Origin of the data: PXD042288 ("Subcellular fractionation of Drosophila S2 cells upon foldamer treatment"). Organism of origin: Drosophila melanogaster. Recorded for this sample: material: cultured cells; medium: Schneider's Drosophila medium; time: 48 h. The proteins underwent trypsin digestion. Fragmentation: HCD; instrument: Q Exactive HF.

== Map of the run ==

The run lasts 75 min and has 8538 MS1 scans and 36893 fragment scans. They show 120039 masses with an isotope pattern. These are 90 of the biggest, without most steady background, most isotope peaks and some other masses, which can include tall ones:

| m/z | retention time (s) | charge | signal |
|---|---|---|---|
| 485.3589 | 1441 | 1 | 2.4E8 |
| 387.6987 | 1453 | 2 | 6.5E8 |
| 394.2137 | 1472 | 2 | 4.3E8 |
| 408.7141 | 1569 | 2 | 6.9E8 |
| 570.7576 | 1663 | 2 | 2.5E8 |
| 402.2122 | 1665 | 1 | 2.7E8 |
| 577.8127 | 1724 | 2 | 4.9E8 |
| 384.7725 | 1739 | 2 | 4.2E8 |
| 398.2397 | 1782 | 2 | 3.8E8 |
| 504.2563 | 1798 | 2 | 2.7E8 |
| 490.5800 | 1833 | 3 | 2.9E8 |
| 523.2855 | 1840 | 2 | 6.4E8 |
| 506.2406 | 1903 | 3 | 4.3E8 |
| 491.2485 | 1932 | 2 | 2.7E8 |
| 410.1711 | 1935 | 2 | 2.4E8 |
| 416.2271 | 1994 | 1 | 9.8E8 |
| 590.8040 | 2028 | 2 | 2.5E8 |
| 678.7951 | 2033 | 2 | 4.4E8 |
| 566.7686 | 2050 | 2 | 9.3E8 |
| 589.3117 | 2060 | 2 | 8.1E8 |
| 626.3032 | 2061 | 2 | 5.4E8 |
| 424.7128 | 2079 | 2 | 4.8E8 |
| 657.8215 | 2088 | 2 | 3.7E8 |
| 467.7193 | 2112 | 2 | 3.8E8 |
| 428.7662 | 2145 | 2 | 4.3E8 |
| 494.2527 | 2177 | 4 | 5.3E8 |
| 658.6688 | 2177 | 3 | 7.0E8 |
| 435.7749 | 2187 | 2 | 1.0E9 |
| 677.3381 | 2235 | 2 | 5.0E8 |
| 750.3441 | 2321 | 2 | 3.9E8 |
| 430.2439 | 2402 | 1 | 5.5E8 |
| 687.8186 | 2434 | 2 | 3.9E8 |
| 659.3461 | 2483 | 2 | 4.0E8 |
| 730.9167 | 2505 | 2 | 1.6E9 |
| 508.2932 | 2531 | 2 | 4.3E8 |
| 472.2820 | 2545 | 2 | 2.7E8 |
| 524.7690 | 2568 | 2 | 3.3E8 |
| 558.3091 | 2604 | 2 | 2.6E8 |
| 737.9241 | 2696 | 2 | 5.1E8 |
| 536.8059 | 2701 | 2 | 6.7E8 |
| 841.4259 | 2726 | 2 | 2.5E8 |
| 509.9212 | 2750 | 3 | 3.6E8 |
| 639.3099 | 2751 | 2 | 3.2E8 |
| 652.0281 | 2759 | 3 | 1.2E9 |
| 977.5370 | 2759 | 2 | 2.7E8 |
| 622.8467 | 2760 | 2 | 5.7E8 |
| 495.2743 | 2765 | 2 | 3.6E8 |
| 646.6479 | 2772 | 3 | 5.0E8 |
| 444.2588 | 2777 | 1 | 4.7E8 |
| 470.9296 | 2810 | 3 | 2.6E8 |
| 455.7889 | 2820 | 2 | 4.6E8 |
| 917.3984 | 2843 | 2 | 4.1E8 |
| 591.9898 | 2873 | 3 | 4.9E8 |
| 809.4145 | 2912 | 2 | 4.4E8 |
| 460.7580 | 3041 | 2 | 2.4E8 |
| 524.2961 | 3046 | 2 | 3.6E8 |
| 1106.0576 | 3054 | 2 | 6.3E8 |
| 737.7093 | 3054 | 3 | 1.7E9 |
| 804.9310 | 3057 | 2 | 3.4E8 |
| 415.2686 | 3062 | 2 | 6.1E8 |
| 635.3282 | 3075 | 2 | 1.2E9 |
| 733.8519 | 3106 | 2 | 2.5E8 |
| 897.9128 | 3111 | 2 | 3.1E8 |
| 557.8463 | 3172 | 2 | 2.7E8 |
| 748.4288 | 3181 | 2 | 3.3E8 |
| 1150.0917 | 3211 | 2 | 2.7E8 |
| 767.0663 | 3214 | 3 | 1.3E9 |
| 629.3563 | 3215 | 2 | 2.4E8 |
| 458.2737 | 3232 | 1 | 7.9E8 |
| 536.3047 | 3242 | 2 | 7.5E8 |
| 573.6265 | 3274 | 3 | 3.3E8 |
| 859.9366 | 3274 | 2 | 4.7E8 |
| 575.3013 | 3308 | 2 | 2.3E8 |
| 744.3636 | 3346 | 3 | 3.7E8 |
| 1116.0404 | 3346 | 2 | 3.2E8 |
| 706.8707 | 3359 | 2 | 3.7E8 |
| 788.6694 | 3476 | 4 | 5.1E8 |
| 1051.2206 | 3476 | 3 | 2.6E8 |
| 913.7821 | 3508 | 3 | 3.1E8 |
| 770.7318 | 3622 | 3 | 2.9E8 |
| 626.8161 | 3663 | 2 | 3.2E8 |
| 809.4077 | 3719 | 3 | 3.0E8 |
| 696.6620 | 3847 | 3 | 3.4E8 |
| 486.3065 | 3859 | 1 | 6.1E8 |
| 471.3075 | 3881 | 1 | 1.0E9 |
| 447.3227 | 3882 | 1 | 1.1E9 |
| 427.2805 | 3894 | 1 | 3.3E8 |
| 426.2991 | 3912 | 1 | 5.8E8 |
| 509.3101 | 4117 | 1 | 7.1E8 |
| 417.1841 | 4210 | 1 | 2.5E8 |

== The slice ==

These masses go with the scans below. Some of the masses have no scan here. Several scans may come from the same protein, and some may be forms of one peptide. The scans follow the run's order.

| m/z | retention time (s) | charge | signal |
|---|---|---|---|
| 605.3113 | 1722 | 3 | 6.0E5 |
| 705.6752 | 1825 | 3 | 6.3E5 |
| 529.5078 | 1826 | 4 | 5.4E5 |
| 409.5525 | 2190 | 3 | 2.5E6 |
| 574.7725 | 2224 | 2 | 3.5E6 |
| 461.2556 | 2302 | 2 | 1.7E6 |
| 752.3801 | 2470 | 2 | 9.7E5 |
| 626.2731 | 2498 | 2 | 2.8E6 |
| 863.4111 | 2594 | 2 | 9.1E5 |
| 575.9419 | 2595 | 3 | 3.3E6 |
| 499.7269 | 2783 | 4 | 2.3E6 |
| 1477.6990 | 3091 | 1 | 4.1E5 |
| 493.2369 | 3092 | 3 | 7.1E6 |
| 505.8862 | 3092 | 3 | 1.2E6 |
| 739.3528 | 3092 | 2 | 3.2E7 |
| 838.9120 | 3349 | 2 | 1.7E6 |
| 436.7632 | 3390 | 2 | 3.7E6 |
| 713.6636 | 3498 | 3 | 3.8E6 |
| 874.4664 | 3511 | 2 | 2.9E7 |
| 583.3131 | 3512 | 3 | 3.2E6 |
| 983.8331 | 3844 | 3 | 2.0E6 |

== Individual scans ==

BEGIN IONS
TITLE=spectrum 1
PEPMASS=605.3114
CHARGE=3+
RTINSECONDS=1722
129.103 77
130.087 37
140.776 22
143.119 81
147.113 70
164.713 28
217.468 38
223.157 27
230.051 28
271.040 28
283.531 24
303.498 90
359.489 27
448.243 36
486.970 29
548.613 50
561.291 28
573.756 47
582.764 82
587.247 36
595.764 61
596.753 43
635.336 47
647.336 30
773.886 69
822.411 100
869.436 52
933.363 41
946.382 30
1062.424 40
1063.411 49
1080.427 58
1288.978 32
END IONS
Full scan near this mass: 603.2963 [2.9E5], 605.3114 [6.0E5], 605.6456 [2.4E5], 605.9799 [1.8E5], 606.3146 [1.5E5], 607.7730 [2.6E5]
Peak labels: none made
Top hit: unassigned

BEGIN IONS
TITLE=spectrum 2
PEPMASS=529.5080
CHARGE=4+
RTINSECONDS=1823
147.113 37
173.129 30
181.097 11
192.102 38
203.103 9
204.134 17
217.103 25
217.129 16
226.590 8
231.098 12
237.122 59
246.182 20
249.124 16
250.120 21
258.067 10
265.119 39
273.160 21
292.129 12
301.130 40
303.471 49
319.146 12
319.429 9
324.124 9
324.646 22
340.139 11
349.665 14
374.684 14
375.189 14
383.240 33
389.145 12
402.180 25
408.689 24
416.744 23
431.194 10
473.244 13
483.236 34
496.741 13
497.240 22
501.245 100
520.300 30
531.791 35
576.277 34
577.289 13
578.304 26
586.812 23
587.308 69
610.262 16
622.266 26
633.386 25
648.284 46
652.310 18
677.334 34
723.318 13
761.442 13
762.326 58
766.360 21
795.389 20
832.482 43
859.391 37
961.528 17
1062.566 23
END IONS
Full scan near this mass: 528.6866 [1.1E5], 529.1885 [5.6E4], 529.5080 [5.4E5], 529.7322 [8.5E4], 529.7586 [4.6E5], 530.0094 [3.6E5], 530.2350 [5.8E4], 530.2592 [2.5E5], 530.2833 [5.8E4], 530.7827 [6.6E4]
Peak labels:
  147.113 y1 +K
  246.182 y2 +V
  383.240 y3 +H
  520.300 y4 +H
  633.386 y5 +L
  761.442 y6 +Q
  832.482 y7 +A
  416.744 y7^2
  961.528 y8 +E
  1062.566 y9 +T
  531.791 y9^2
  301.130 b2 +HY
  402.180 b3 +T
  501.245 b4 +V
  648.284 b5 +M[Oxidation]
  324.646 b5^2
  762.326 b6 +N
  586.812 y10-H2O^2
  587.308 y10-NH3^2
  483.236 b4-H2O
  203.103 TE-CO internal
  231.098 TE internal
  237.122 YT-CO internal
  265.119 YT internal
  292.129 YQ internal
Top hit: HYTVM[Oxidation]NYQTEAQLHHVK
Confidence: 99%
Source protein: LD38689p (TTLL12, Q7JVG6)

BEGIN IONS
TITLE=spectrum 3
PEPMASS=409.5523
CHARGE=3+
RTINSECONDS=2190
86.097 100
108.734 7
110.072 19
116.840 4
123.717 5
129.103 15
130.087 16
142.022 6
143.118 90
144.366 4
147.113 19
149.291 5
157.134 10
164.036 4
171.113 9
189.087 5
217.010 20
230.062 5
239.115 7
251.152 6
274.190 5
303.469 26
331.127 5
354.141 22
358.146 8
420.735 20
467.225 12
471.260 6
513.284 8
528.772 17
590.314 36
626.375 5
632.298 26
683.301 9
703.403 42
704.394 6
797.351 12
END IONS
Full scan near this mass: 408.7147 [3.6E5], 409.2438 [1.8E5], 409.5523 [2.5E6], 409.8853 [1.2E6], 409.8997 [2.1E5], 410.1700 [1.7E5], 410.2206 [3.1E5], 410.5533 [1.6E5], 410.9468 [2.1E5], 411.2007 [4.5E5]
Peak labels:
  147.113 y1 +K
  590.314 y5
  703.403 y6 +I
  420.735 y7^2 +H
  471.260 y8^2 +T
  528.772 y9^2 +D
  171.113 b2 +GL
  129.103 y1-H2O
  130.087 y1-NH3
  143.118 a2
  239.115 TH internal
  251.152 HI internal
  331.127 TDN internal
  354.141 DTH internal
  467.225 LDTH internal
  86.097 imm. L/I
  110.072 imm. H
Top hit: GLDTHITDNIK
Confidence: 99%
Source protein: LD38689p (TTLL12, Q7JVG6)

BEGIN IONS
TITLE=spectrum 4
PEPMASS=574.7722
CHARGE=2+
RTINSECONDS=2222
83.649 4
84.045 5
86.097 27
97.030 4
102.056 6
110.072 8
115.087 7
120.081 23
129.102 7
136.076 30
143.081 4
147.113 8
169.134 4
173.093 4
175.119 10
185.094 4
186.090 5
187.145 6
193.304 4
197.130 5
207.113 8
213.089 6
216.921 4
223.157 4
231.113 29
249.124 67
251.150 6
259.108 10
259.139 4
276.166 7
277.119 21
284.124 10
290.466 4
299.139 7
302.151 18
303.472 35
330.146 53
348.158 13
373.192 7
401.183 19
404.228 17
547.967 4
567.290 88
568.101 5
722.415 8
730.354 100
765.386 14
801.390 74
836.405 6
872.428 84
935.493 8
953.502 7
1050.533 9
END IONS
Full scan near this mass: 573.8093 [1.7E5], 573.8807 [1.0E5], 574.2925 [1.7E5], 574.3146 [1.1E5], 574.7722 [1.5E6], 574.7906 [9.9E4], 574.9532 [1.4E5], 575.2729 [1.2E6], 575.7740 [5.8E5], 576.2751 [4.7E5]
Peak labels:
  175.119 y1 +R
  276.166 y2 +T
  404.228 y3 +Q
  567.290 y4 +Y
  730.354 y5 +Y
  801.390 y6 +A
  872.428 y7 +A
  277.119 b2 +EF
  348.158 b3 +A
  259.139 y2-NH3
  259.108 b2-H2O
  330.146 b3-H2O
  401.183 b4-H2O
  102.056 a1
  249.124 a2
  115.087 AA-CO internal
  143.081 AA internal
  84.045 imm. E-H2O
  120.081 imm. F
  136.076 imm. Y
Top hit: EFAAYYQTR
Confidence: 99%
Source protein: LD38689p (TTLL12, Q7JVG6)

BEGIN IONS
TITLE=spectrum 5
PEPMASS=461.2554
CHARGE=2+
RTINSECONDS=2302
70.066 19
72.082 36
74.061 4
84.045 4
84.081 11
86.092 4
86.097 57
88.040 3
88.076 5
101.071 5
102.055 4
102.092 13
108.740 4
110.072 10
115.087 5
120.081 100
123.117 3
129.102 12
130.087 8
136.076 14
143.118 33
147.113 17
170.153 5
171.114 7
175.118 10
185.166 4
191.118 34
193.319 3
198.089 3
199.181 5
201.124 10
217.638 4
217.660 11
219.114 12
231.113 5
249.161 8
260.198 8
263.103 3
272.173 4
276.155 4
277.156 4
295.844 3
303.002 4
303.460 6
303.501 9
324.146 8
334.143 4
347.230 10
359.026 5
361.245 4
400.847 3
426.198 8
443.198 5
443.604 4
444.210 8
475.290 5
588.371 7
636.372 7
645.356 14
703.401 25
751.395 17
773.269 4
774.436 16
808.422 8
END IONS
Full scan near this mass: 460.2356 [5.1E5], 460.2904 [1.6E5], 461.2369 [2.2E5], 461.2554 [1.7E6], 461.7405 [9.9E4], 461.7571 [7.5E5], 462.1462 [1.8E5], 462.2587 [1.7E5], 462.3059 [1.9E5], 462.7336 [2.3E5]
Peak labels:
  147.113 y1 +K
  260.198 y2 +I
  347.230 y3 +S
  475.290 y4 +Q
  588.371 y5 +I
  703.401 y6 +D
  774.436 y7 +A
  219.114 b2 +FA
  334.143 b3 +D
  129.102 y1-H2O
  130.087 y1-NH3
  191.118 a2
  201.124 SI internal
  444.210 DIQS internal
  84.045 imm. Q-NH3
  84.081 imm. K-NH3
  86.097 imm. L/I
  88.040 imm. D
  101.071 imm. Q
  120.081 imm. F
Top hit: FADIQSIK
Confidence: 99%
Source protein: Proteasome subunit beta type-4 (Prosbeta7, Q9VNA5)

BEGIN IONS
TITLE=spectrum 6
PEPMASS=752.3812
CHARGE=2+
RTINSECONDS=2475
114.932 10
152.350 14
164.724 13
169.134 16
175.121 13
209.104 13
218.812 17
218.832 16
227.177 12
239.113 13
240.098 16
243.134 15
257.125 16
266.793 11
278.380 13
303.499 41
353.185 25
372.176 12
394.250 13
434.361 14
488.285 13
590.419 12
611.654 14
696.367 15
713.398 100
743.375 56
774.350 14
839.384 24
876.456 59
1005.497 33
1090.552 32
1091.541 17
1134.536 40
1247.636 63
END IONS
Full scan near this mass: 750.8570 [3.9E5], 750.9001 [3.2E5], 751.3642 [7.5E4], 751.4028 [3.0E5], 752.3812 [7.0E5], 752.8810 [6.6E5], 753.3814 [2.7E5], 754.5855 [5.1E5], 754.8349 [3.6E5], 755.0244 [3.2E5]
Peak labels:
  175.121 y1 +R
  488.285 y4 +LAE
  713.398 y6 +PQ
  876.456 y7 +Y
  1005.497 y8 +E
  1134.536 y9 +E
  1247.636 y10 +L
  257.125 b2 +QQ
  696.367 y6-NH3
  239.113 b2-H2O
  240.098 b2-NH3
  353.185 b3-NH3
  743.375 parent-H2O^2
  243.134 LE internal
  372.176 LEE internal
Top hit: QQLEEYPQLAER
Confidence: 90%
Source protein: LD38689p (TTLL12, Q7JVG6)

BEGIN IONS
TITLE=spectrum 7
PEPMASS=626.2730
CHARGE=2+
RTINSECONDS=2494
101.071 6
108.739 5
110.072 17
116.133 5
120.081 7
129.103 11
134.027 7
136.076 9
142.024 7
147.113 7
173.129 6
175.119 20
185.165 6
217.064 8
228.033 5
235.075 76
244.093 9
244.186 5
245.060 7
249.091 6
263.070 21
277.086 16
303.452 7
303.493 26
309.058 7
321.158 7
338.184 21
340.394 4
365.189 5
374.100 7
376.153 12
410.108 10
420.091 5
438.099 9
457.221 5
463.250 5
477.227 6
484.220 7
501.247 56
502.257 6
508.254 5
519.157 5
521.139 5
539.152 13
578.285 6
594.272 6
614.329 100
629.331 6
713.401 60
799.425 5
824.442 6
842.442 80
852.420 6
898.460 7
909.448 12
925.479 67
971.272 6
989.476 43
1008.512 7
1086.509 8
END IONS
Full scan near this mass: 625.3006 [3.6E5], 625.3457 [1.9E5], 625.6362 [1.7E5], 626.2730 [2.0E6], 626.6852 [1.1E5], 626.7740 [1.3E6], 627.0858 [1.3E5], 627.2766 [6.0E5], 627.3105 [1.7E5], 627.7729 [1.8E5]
Peak labels:
  175.119 y1 +R
  338.184 y2 +Y
  501.247 y3 +Y
  614.329 y4 +L
  713.401 y5 +V
  842.442 y6 +E
  989.476 y7 +M[+15.9949]
  263.070 b2 +TC[+58.0055]
  410.108 b3 +M[+15.9949]
  539.152 b4 +E
  321.158 y2-NH3
  484.220 y3-NH3
  824.442 y6-H2O
  925.479 y7-CH4SO
  245.060 b2-H2O
  521.139 b4-H2O
  235.075 a2
  594.272 parent-CH4SO^2
  249.091 M[+15.9949]E-CO internal
  277.086 M[+15.9949]E internal
  309.058 C[+58.0055]M[+15.9949] internal
  376.153 M[+15.9949]EV internal
  420.091 C[+58.0055]M[+15.9949]E-H2O internal
  438.099 C[+58.0055]M[+15.9949]E internal
  136.076 imm. Y
Top hit: TC[+58.0055]M[+15.9949]EVLYYR
Confidence: 90%
Source protein: Proteasome subunit beta type-4 (Prosbeta7, Q9VNA5)

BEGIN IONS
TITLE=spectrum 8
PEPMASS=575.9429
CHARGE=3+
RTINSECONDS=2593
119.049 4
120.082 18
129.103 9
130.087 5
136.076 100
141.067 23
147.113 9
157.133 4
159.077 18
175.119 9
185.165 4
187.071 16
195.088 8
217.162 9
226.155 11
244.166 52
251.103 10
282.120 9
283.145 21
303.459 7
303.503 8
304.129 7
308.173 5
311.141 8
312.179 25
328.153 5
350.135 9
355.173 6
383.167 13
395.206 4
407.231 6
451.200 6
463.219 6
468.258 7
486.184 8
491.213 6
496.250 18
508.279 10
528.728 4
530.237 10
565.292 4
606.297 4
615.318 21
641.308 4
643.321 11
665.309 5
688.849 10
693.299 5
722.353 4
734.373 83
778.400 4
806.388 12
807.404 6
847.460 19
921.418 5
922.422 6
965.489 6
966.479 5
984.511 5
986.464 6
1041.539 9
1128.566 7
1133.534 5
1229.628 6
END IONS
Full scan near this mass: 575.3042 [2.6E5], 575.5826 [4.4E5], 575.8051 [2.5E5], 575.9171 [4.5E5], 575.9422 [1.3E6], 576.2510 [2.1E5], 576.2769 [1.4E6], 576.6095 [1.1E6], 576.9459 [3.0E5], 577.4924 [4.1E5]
Peak labels:
  147.113 y1 +K
  244.166 y2 +P
  407.231 y3 +Y
  508.279 y4 +T
  734.373 y6 +PE
  847.460 y7 +I
  984.511 y8 +H
  1041.539 y9 +G
  1128.566 y10 +S
  1229.628 y11 +T
  615.318 y11^2
  688.849 y12^2 +F
  187.071 b2 +AD
  350.135 b3 +Y
  129.103 y1-H2O
  130.087 y1-NH3
  226.155 y2-H2O
  159.077 a2
  195.088 GH internal
  282.120 SGH internal
  283.145 YF-CO internal
  308.173 GHI internal
  311.141 YF internal
  328.153 PET internal
  383.167 TSGH internal
  395.206 SGHI internal
  491.213 PETY internal
  120.082 imm. F
  136.076 imm. Y
Top hit: ADYFTSGHIPETYPK
Confidence: 99%
Source protein: LD38689p (TTLL12, Q7JVG6)

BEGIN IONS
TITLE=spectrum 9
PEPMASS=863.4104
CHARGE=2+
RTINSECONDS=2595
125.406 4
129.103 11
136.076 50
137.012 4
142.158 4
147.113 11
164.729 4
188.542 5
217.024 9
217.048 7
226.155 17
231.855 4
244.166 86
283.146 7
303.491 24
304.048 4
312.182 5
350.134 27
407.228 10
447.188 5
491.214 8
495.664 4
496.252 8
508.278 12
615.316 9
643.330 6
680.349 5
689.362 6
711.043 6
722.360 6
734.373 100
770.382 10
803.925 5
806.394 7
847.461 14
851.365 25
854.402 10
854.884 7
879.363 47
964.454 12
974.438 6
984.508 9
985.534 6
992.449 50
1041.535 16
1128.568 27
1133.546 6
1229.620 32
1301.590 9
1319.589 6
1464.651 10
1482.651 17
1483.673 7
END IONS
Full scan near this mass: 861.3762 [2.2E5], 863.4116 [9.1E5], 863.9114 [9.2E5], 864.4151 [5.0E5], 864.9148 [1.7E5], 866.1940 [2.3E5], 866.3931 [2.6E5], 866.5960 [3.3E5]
The same neutral mass as scan 8, in a different charge state and at about the same time. Recurring here: scan 8's y4, y6, y7, y8, y9, y10, y11 and y11^2.
Peak labels:
  147.113 y1 +K
  244.166 y2 +P
  407.228 y3 +Y
  508.278 y4 +T
  734.373 y6 +PE
  847.461 y7 +I
  984.508 y8 +H
  1041.535 y9 +G
  1128.568 y10 +S
  1229.620 y11 +T
  615.316 y11^2
  770.382 y13^2 +YF
  350.134 b3 +ADY
  879.363 b8
  992.449 b9 +I
  1319.589 b12 +PET
  1482.651 b13 +Y
  129.103 y1-H2O
  226.155 y2-H2O
  974.438 b9-H2O
  1301.590 b12-H2O
  1464.651 b13-H2O
  851.365 a8
  964.454 a9
  854.402 parent-H2O^2
  491.214 PETY internal
  136.076 imm. Y
Top hit: ADYFTSGHIPETYPK
Confidence: 99%
Source protein: LD38689p (TTLL12, Q7JVG6)

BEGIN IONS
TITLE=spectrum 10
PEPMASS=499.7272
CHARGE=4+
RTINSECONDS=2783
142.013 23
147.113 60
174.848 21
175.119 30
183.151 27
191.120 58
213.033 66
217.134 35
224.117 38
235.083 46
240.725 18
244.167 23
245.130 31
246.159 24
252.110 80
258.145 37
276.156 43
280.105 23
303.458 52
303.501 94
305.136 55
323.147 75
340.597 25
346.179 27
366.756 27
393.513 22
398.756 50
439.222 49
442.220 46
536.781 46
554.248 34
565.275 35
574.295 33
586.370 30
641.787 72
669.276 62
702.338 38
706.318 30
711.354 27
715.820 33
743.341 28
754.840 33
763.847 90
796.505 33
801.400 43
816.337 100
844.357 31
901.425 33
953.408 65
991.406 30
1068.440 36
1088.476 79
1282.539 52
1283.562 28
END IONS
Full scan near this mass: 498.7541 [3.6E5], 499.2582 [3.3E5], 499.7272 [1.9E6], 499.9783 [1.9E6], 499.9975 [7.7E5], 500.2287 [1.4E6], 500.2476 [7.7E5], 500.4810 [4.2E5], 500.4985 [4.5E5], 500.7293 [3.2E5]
Peak labels:
  147.113 y1 +K
  276.156 y2 +E
  439.222 y3 +Y
  554.248 y4 +D
  669.276 y5 +D
  816.337 y6 +F
  953.408 y7 +H
  1068.440 y8 +D
  641.787 y10^2 +TL
  763.847 y12^2 +PF
  258.145 y2-H2O
  706.318 y11-H2O^2
  754.840 y12-H2O^2
  191.120 a2
  323.147 ANH internal
  346.179 PFT internal
  711.354 PFTLDH internal
Top hit: FANHPFTLDHFDDYEK
Confidence: 99%
Source protein: LD38689p (TTLL12, Q7JVG6)

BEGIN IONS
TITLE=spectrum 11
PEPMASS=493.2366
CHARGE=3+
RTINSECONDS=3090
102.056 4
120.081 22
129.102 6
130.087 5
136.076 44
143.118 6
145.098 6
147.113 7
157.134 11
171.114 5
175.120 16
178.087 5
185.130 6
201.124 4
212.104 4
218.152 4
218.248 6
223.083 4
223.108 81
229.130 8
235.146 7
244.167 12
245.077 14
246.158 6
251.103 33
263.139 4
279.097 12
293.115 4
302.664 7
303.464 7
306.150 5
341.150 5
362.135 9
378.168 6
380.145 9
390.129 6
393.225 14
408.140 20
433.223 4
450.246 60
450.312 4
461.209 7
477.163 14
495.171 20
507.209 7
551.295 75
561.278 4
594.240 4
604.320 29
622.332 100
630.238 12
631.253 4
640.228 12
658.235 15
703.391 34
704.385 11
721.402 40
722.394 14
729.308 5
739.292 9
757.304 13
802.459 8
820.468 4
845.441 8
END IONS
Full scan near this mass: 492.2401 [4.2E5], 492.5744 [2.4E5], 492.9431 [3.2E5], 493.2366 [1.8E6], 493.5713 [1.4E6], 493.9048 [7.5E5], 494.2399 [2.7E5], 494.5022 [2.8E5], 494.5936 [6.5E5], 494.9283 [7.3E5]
Peak labels:
  175.120 y1 +R
  246.158 y2 +A
  393.225 y3 +F
  450.246 y4 +G
  551.295 y5 +T
  622.332 y6 +A
  721.402 y7 +V
  820.468 y8 +V
  251.103 b2 +SY
  380.145 b3 +E
  495.171 b4 +D
  658.235 b5 +Y
  757.304 b6 +V
  229.130 y2-NH3
  433.223 y4-NH3
  604.320 y6-H2O
  302.664 y6-H2O^2
  703.391 y7-H2O
  802.459 y8-H2O
  362.135 b3-H2O
  477.163 b4-H2O
  640.228 b5-H2O
  739.292 b6-H2O
  223.108 a2
  630.238 a5
  729.308 a6
  143.118 VA-CO internal
  171.114 VA internal
  235.146 YV-CO internal
  245.077 ED internal
  263.139 YV internal
  279.097 DY internal
  293.115 YE internal
  378.168 DYV internal
  390.129 YED-H2O internal
  408.140 YED internal
  507.209 EDYV internal
  102.056 imm. E
  120.081 imm. F
  136.076 imm. Y
Top hit: SYEDYVVATGFAR
Confidence: 99%
Source protein: Proteasome subunit beta type-4 (Prosbeta7, Q9VNA5)

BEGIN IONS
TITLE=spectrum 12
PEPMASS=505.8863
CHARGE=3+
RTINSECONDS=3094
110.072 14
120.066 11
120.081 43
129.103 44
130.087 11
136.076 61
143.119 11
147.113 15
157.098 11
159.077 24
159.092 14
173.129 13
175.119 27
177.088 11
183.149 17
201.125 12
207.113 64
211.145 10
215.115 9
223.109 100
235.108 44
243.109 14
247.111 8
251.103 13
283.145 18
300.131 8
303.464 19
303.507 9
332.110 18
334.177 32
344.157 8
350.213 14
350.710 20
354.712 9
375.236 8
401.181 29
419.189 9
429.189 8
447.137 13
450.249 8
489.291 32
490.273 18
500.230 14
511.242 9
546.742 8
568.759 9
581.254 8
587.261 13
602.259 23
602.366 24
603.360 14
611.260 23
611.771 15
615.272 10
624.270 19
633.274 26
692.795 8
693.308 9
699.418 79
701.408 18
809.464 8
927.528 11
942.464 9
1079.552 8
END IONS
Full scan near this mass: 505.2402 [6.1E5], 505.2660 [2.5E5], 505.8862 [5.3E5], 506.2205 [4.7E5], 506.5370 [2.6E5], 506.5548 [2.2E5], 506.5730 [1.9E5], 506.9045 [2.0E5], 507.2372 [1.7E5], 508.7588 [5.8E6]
Peak labels: none made
Top hit: none found

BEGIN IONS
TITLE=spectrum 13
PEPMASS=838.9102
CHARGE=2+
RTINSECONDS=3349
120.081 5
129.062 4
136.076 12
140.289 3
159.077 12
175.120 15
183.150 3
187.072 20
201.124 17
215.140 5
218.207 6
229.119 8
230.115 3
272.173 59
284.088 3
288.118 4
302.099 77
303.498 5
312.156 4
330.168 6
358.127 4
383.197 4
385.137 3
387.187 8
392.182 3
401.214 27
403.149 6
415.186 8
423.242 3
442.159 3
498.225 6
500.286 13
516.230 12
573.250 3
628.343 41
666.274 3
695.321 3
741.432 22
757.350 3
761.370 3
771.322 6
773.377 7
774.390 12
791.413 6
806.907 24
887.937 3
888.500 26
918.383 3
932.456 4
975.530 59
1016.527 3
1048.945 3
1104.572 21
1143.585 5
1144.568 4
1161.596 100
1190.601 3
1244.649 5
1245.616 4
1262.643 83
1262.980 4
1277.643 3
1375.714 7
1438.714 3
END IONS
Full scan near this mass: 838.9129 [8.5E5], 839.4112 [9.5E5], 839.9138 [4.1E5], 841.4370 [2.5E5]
Peak labels:
  175.120 y1 +R
  272.173 y2 +P
  401.214 y3 +E
  500.286 y4 +V
  628.343 y5 +Q
  741.432 y6 +L
  888.500 y7 +F
  975.530 y8 +S
  1104.572 y9 +E
  1161.596 y10 +G
  1262.643 y11 +T
  1375.714 y12 +L
  187.072 b2 +DA
  302.099 b3 +D
  415.186 b4 +L
  516.230 b5 +T
  573.250 b6 +G
  1143.585 y10-H2O
  1144.568 y10-NH3
  1245.616 y11-NH3
  284.088 b3-H2O
  498.225 b5-H2O
  771.322 b8-H2O
  918.383 b9-H2O
  159.077 a2
  387.187 a4
  201.124 DL-CO internal
  215.140 LT internal
  229.119 DL internal
  288.118 TGE internal
  312.156 DLT-H2O internal
  330.168 DLT internal
  120.081 imm. F
Top hit: DADLTGESFLQVEPR
Confidence: 99%
Source protein: LD38689p (TTLL12, Q7JVG6)

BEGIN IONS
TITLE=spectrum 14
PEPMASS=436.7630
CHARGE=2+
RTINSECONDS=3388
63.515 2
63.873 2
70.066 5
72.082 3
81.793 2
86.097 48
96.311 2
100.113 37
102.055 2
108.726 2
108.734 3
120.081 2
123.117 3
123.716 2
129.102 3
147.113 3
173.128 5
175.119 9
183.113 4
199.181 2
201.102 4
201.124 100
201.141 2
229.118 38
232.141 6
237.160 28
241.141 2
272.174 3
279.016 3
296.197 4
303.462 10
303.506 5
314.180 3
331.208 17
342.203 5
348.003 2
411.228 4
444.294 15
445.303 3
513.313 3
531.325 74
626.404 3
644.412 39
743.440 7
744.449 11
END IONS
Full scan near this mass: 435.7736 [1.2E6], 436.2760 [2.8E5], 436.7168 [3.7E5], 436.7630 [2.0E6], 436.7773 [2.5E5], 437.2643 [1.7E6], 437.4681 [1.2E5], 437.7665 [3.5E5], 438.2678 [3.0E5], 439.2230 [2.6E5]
Peak labels:
  175.119 y1 +R
  232.141 y2 +G
  331.208 y3 +V
  444.294 y4 +I
  531.325 y5 +S
  644.412 y6 +L
  229.118 b2 +DL
  342.203 b3 +L
  314.180 y3-NH3
  513.313 y5-H2O
  626.404 y6-H2O
  411.228 b4-H2O
  201.124 a2
  72.082 imm. V
  86.097 imm. L/I
Top hit: DLLSIVGR
Confidence: 99%
Source protein: LD38689p (TTLL12, Q7JVG6)

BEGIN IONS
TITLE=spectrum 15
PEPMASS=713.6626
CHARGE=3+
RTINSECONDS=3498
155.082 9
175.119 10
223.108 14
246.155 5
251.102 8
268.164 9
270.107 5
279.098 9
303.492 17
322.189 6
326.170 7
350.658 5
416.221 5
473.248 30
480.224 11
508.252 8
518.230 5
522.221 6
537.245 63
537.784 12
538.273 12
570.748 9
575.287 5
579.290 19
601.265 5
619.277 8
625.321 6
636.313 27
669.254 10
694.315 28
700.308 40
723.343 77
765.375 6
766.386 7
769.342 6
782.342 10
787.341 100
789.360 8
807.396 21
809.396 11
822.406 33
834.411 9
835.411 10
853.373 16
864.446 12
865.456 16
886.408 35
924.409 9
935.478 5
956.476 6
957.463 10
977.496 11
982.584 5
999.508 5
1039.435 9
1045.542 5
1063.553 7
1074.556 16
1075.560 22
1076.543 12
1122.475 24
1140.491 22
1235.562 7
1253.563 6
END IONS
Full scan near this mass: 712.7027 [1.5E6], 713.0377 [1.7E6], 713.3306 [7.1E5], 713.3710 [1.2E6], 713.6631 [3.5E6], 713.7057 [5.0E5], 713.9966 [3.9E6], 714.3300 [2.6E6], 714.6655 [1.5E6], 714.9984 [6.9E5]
Peak labels:
  175.119 y1 +R
  246.155 y2 +A
  480.224 y4 +SM[Oxidation]
  537.245 y5 +G
  700.308 y6 +Y
  350.658 y6^2
  787.341 y7 +S
  886.408 y8 +V
  999.508 y9 +L
  809.396 y15^2
  279.098 b2 +YD
  522.221 b5 +SGV
  669.254 b6 +M[Oxidation]
  782.342 b7 +L
  853.373 b8 +A
  924.409 b9 +A
  1039.435 b10 +D
  1140.491 b11 +T
  1253.563 b12 +L
  473.248 y5-CH4SO
  636.313 y6-CH4SO
  723.343 y7-CH4SO
  769.342 y7-H2O
  822.406 y8-CH4SO
  1122.475 b11-H2O
  1235.562 b12-H2O
  251.102 a2
Top hit: YDSGVM[Oxidation]LAADTLVSYGSM[Oxidation]AR
Confidence: 99%
Source protein: Proteasome subunit beta type-4 (Prosbeta7, Q9VNA5)

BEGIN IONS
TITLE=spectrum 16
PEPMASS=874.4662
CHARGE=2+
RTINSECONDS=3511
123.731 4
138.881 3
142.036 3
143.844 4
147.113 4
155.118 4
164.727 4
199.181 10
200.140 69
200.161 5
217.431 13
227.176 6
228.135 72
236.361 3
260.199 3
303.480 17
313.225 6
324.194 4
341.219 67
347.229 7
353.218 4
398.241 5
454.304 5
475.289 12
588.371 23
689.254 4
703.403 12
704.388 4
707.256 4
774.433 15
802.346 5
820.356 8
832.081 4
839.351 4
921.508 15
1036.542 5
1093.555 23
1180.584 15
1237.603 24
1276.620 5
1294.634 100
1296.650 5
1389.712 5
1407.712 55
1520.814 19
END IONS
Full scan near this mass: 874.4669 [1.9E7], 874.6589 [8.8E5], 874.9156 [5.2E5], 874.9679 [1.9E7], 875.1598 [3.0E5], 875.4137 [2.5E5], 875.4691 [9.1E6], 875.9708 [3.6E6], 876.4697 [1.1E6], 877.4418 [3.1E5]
Against scan 5, the neutral mass is about 826.42 Da heavier. The peaks in common include that scan's y1, y2, y3, y4, y5, y6 and y7.
Peak labels:
  147.113 y1 +K
  260.199 y2 +I
  347.229 y3 +S
  475.289 y4 +Q
  588.371 y5 +I
  703.403 y6 +D
  774.433 y7 +A
  921.508 y8 +F
  1036.542 y9 +D
  1093.555 y10 +G
  1180.584 y11 +S
  1237.603 y12 +G
  1294.634 y13 +G
  1407.712 y14 +L
  1520.814 y15 +L
  228.135 b2 +NI
  341.219 b3 +L
  454.304 b4 +L
  1276.620 y13-H2O
  1389.712 y14-H2O
  324.194 b3-NH3
  200.140 a2
  313.225 a3
  199.181 IL-CO internal
  227.176 IL internal
Top hit: NILLGGSGDFADIQSIK
Confidence: 99%
Source protein: Proteasome subunit beta type-4 (Prosbeta7, Q9VNA5)

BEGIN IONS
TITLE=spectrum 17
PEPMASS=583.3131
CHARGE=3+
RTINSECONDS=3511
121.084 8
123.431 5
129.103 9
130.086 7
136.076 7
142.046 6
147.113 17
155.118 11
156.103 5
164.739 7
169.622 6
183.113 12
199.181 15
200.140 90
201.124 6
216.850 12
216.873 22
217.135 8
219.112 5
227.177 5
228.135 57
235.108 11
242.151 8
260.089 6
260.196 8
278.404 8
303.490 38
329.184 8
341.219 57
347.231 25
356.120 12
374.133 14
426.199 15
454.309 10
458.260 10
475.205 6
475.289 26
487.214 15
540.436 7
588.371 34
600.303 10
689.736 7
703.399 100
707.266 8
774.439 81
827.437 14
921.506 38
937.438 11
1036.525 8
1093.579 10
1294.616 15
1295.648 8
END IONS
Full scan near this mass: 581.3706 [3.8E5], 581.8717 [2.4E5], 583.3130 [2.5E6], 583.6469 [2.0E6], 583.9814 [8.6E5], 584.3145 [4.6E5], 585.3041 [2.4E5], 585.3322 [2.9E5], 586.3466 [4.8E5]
Same neutral mass as scan 16, at another charge and at about the same time. The peaks in common include that scan's y3, y4, y5, y6, y7, y8, y9 and y13.
Peak labels:
  147.113 y1 +K
  260.196 y2 +I
  347.231 y3 +S
  475.289 y4 +Q
  588.371 y5 +I
  703.399 y6 +D
  774.439 y7 +A
  921.506 y8 +F
  1036.525 y9 +D
  1294.616 y13
  228.135 b2 +NI
  341.219 b3 +L
  454.309 b4 +L
  827.437 b9
  129.103 y1-H2O
  130.086 y1-NH3
  458.260 y4-NH3
  200.140 a2
  183.113 SI-H2O internal
  199.181 IL-CO internal
  201.124 SI internal
  219.112 FA internal
  227.177 IL internal
  242.151 IQ internal
  260.089 SGD internal
  329.184 IQS internal
Top hit: NILLGGSGDFADIQSIK
Confidence: 99%
Source protein: Proteasome subunit beta type-4 (Prosbeta7, Q9VNA5)

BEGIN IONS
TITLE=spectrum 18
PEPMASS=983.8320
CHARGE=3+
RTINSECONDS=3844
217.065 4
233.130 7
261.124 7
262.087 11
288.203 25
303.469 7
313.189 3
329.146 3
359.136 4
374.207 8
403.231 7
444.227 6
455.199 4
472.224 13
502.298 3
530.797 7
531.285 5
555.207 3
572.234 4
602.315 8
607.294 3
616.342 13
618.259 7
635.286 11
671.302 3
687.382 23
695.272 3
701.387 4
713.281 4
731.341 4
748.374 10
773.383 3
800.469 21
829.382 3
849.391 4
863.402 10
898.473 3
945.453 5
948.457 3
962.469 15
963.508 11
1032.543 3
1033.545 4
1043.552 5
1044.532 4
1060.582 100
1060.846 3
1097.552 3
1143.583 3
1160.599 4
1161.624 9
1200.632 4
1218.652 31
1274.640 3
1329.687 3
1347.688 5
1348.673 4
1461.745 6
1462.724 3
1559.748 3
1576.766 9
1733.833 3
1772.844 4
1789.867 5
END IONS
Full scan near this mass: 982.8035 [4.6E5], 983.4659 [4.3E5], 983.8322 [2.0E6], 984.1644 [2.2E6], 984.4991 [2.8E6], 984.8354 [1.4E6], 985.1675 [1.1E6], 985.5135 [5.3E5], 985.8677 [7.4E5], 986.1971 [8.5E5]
Peak labels:
  288.203 y2 +LR
  403.231 y3 +D
  502.298 y4 +V
  616.342 y5 +N
  687.382 y6 +A
  800.469 y7 +L
  1060.582 y9 +PY
  530.797 y9^2
  1161.624 y10 +T
  1218.652 y11 +G
  1347.688 y12 +E
  1461.745 y13 +N
  1576.766 y14 +D
  1789.867 y17 +GGV
  262.087 b2 +M[Oxidation]N
  359.136 b3 +P
  472.224 b4 +L
  635.286 b5 +Y
  748.374 b6 +I
  863.402 b7 +D
  962.469 b8 +V
  1160.599 b10 +VV
  1274.640 b12 +GG
  1043.552 y9-NH3
  1200.632 y11-H2O
  1329.687 y12-H2O
  1559.748 y14-NH3
  1772.844 y17-NH3
  455.199 b4-NH3
  618.259 b5-NH3
  731.341 b6-NH3
  898.473 b8-CH4SO
  945.453 b8-NH3
  1143.583 b10-NH3
  444.227 a4
  607.294 a5
  233.130 PY-CO internal
  261.124 PY internal
  313.189 VVGG internal
  329.146 VDN internal
  374.207 PLY internal
  701.387 PLYIDV internal
Top hit: M[Oxidation]NPLYIDVVVGGVDNEGTPYLANVDLR
Confidence: 99%
Source protein: Proteasome subunit beta type-4 (Prosbeta7, Q9VNA5)

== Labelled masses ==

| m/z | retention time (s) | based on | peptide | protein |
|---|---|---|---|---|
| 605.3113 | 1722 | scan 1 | unassigned | - |
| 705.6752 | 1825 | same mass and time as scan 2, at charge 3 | HYTVM[Oxidation]NYQTEAQLHHVK | TTLL12 |
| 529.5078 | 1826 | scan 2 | HYTVM[Oxidation]NYQTEAQLHHVK | TTLL12 |
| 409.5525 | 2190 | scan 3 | GLDTHITDNIK | TTLL12 |
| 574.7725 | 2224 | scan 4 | EFAAYYQTR | TTLL12 |
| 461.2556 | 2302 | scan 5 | FADIQSIK | Prosbeta7 |
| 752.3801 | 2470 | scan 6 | QQLEEYPQLAER | TTLL12 |
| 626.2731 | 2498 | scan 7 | TC[+58.0055]M[+15.9949]EVLYYR | Prosbeta7 |
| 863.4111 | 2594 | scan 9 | ADYFTSGHIPETYPK | TTLL12 |
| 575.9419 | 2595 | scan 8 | ADYFTSGHIPETYPK | TTLL12 |
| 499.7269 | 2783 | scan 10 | FANHPFTLDHFDDYEK | TTLL12 |
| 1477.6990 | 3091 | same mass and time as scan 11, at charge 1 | SYEDYVVATGFAR | Prosbeta7 |
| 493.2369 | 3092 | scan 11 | SYEDYVVATGFAR | Prosbeta7 |
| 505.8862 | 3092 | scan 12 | unassigned | - |
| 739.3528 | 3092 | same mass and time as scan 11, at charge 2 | SYEDYVVATGFAR | Prosbeta7 |
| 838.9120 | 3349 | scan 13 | DADLTGESFLQVEPR | TTLL12 |
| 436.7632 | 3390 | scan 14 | DLLSIVGR | TTLL12 |
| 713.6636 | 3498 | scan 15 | YDSGVM[Oxidation]LAADTLVSYGSM[Oxidation]AR | Prosbeta7 |
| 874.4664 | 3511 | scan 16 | NILLGGSGDFADIQSIK | Prosbeta7 |
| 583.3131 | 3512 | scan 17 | NILLGGSGDFADIQSIK | Prosbeta7 |
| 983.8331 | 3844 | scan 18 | M[Oxidation]NPLYIDVVVGGVDNEGTPYLANVDLR | Prosbeta7 |

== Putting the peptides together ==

- Scans 2, 3, 4, 6, 8, 9, 10, 13 and 14: 8 peptides of LD38689p (TTLL12, Q7JVG6). These scans cover residues 106-117, 233-262, 341-348, 379-387, 406-416 and 476-508 of its 626 residues.
- Scans 5, 7, 11, 15, 16, 17 and 18: 6 peptides of Proteasome subunit beta type-4 (Prosbeta7, Q9VNA5). These scans cover residues 65-84, 97-113, 152-178, 181-193 and 221-229 of its 268 residues.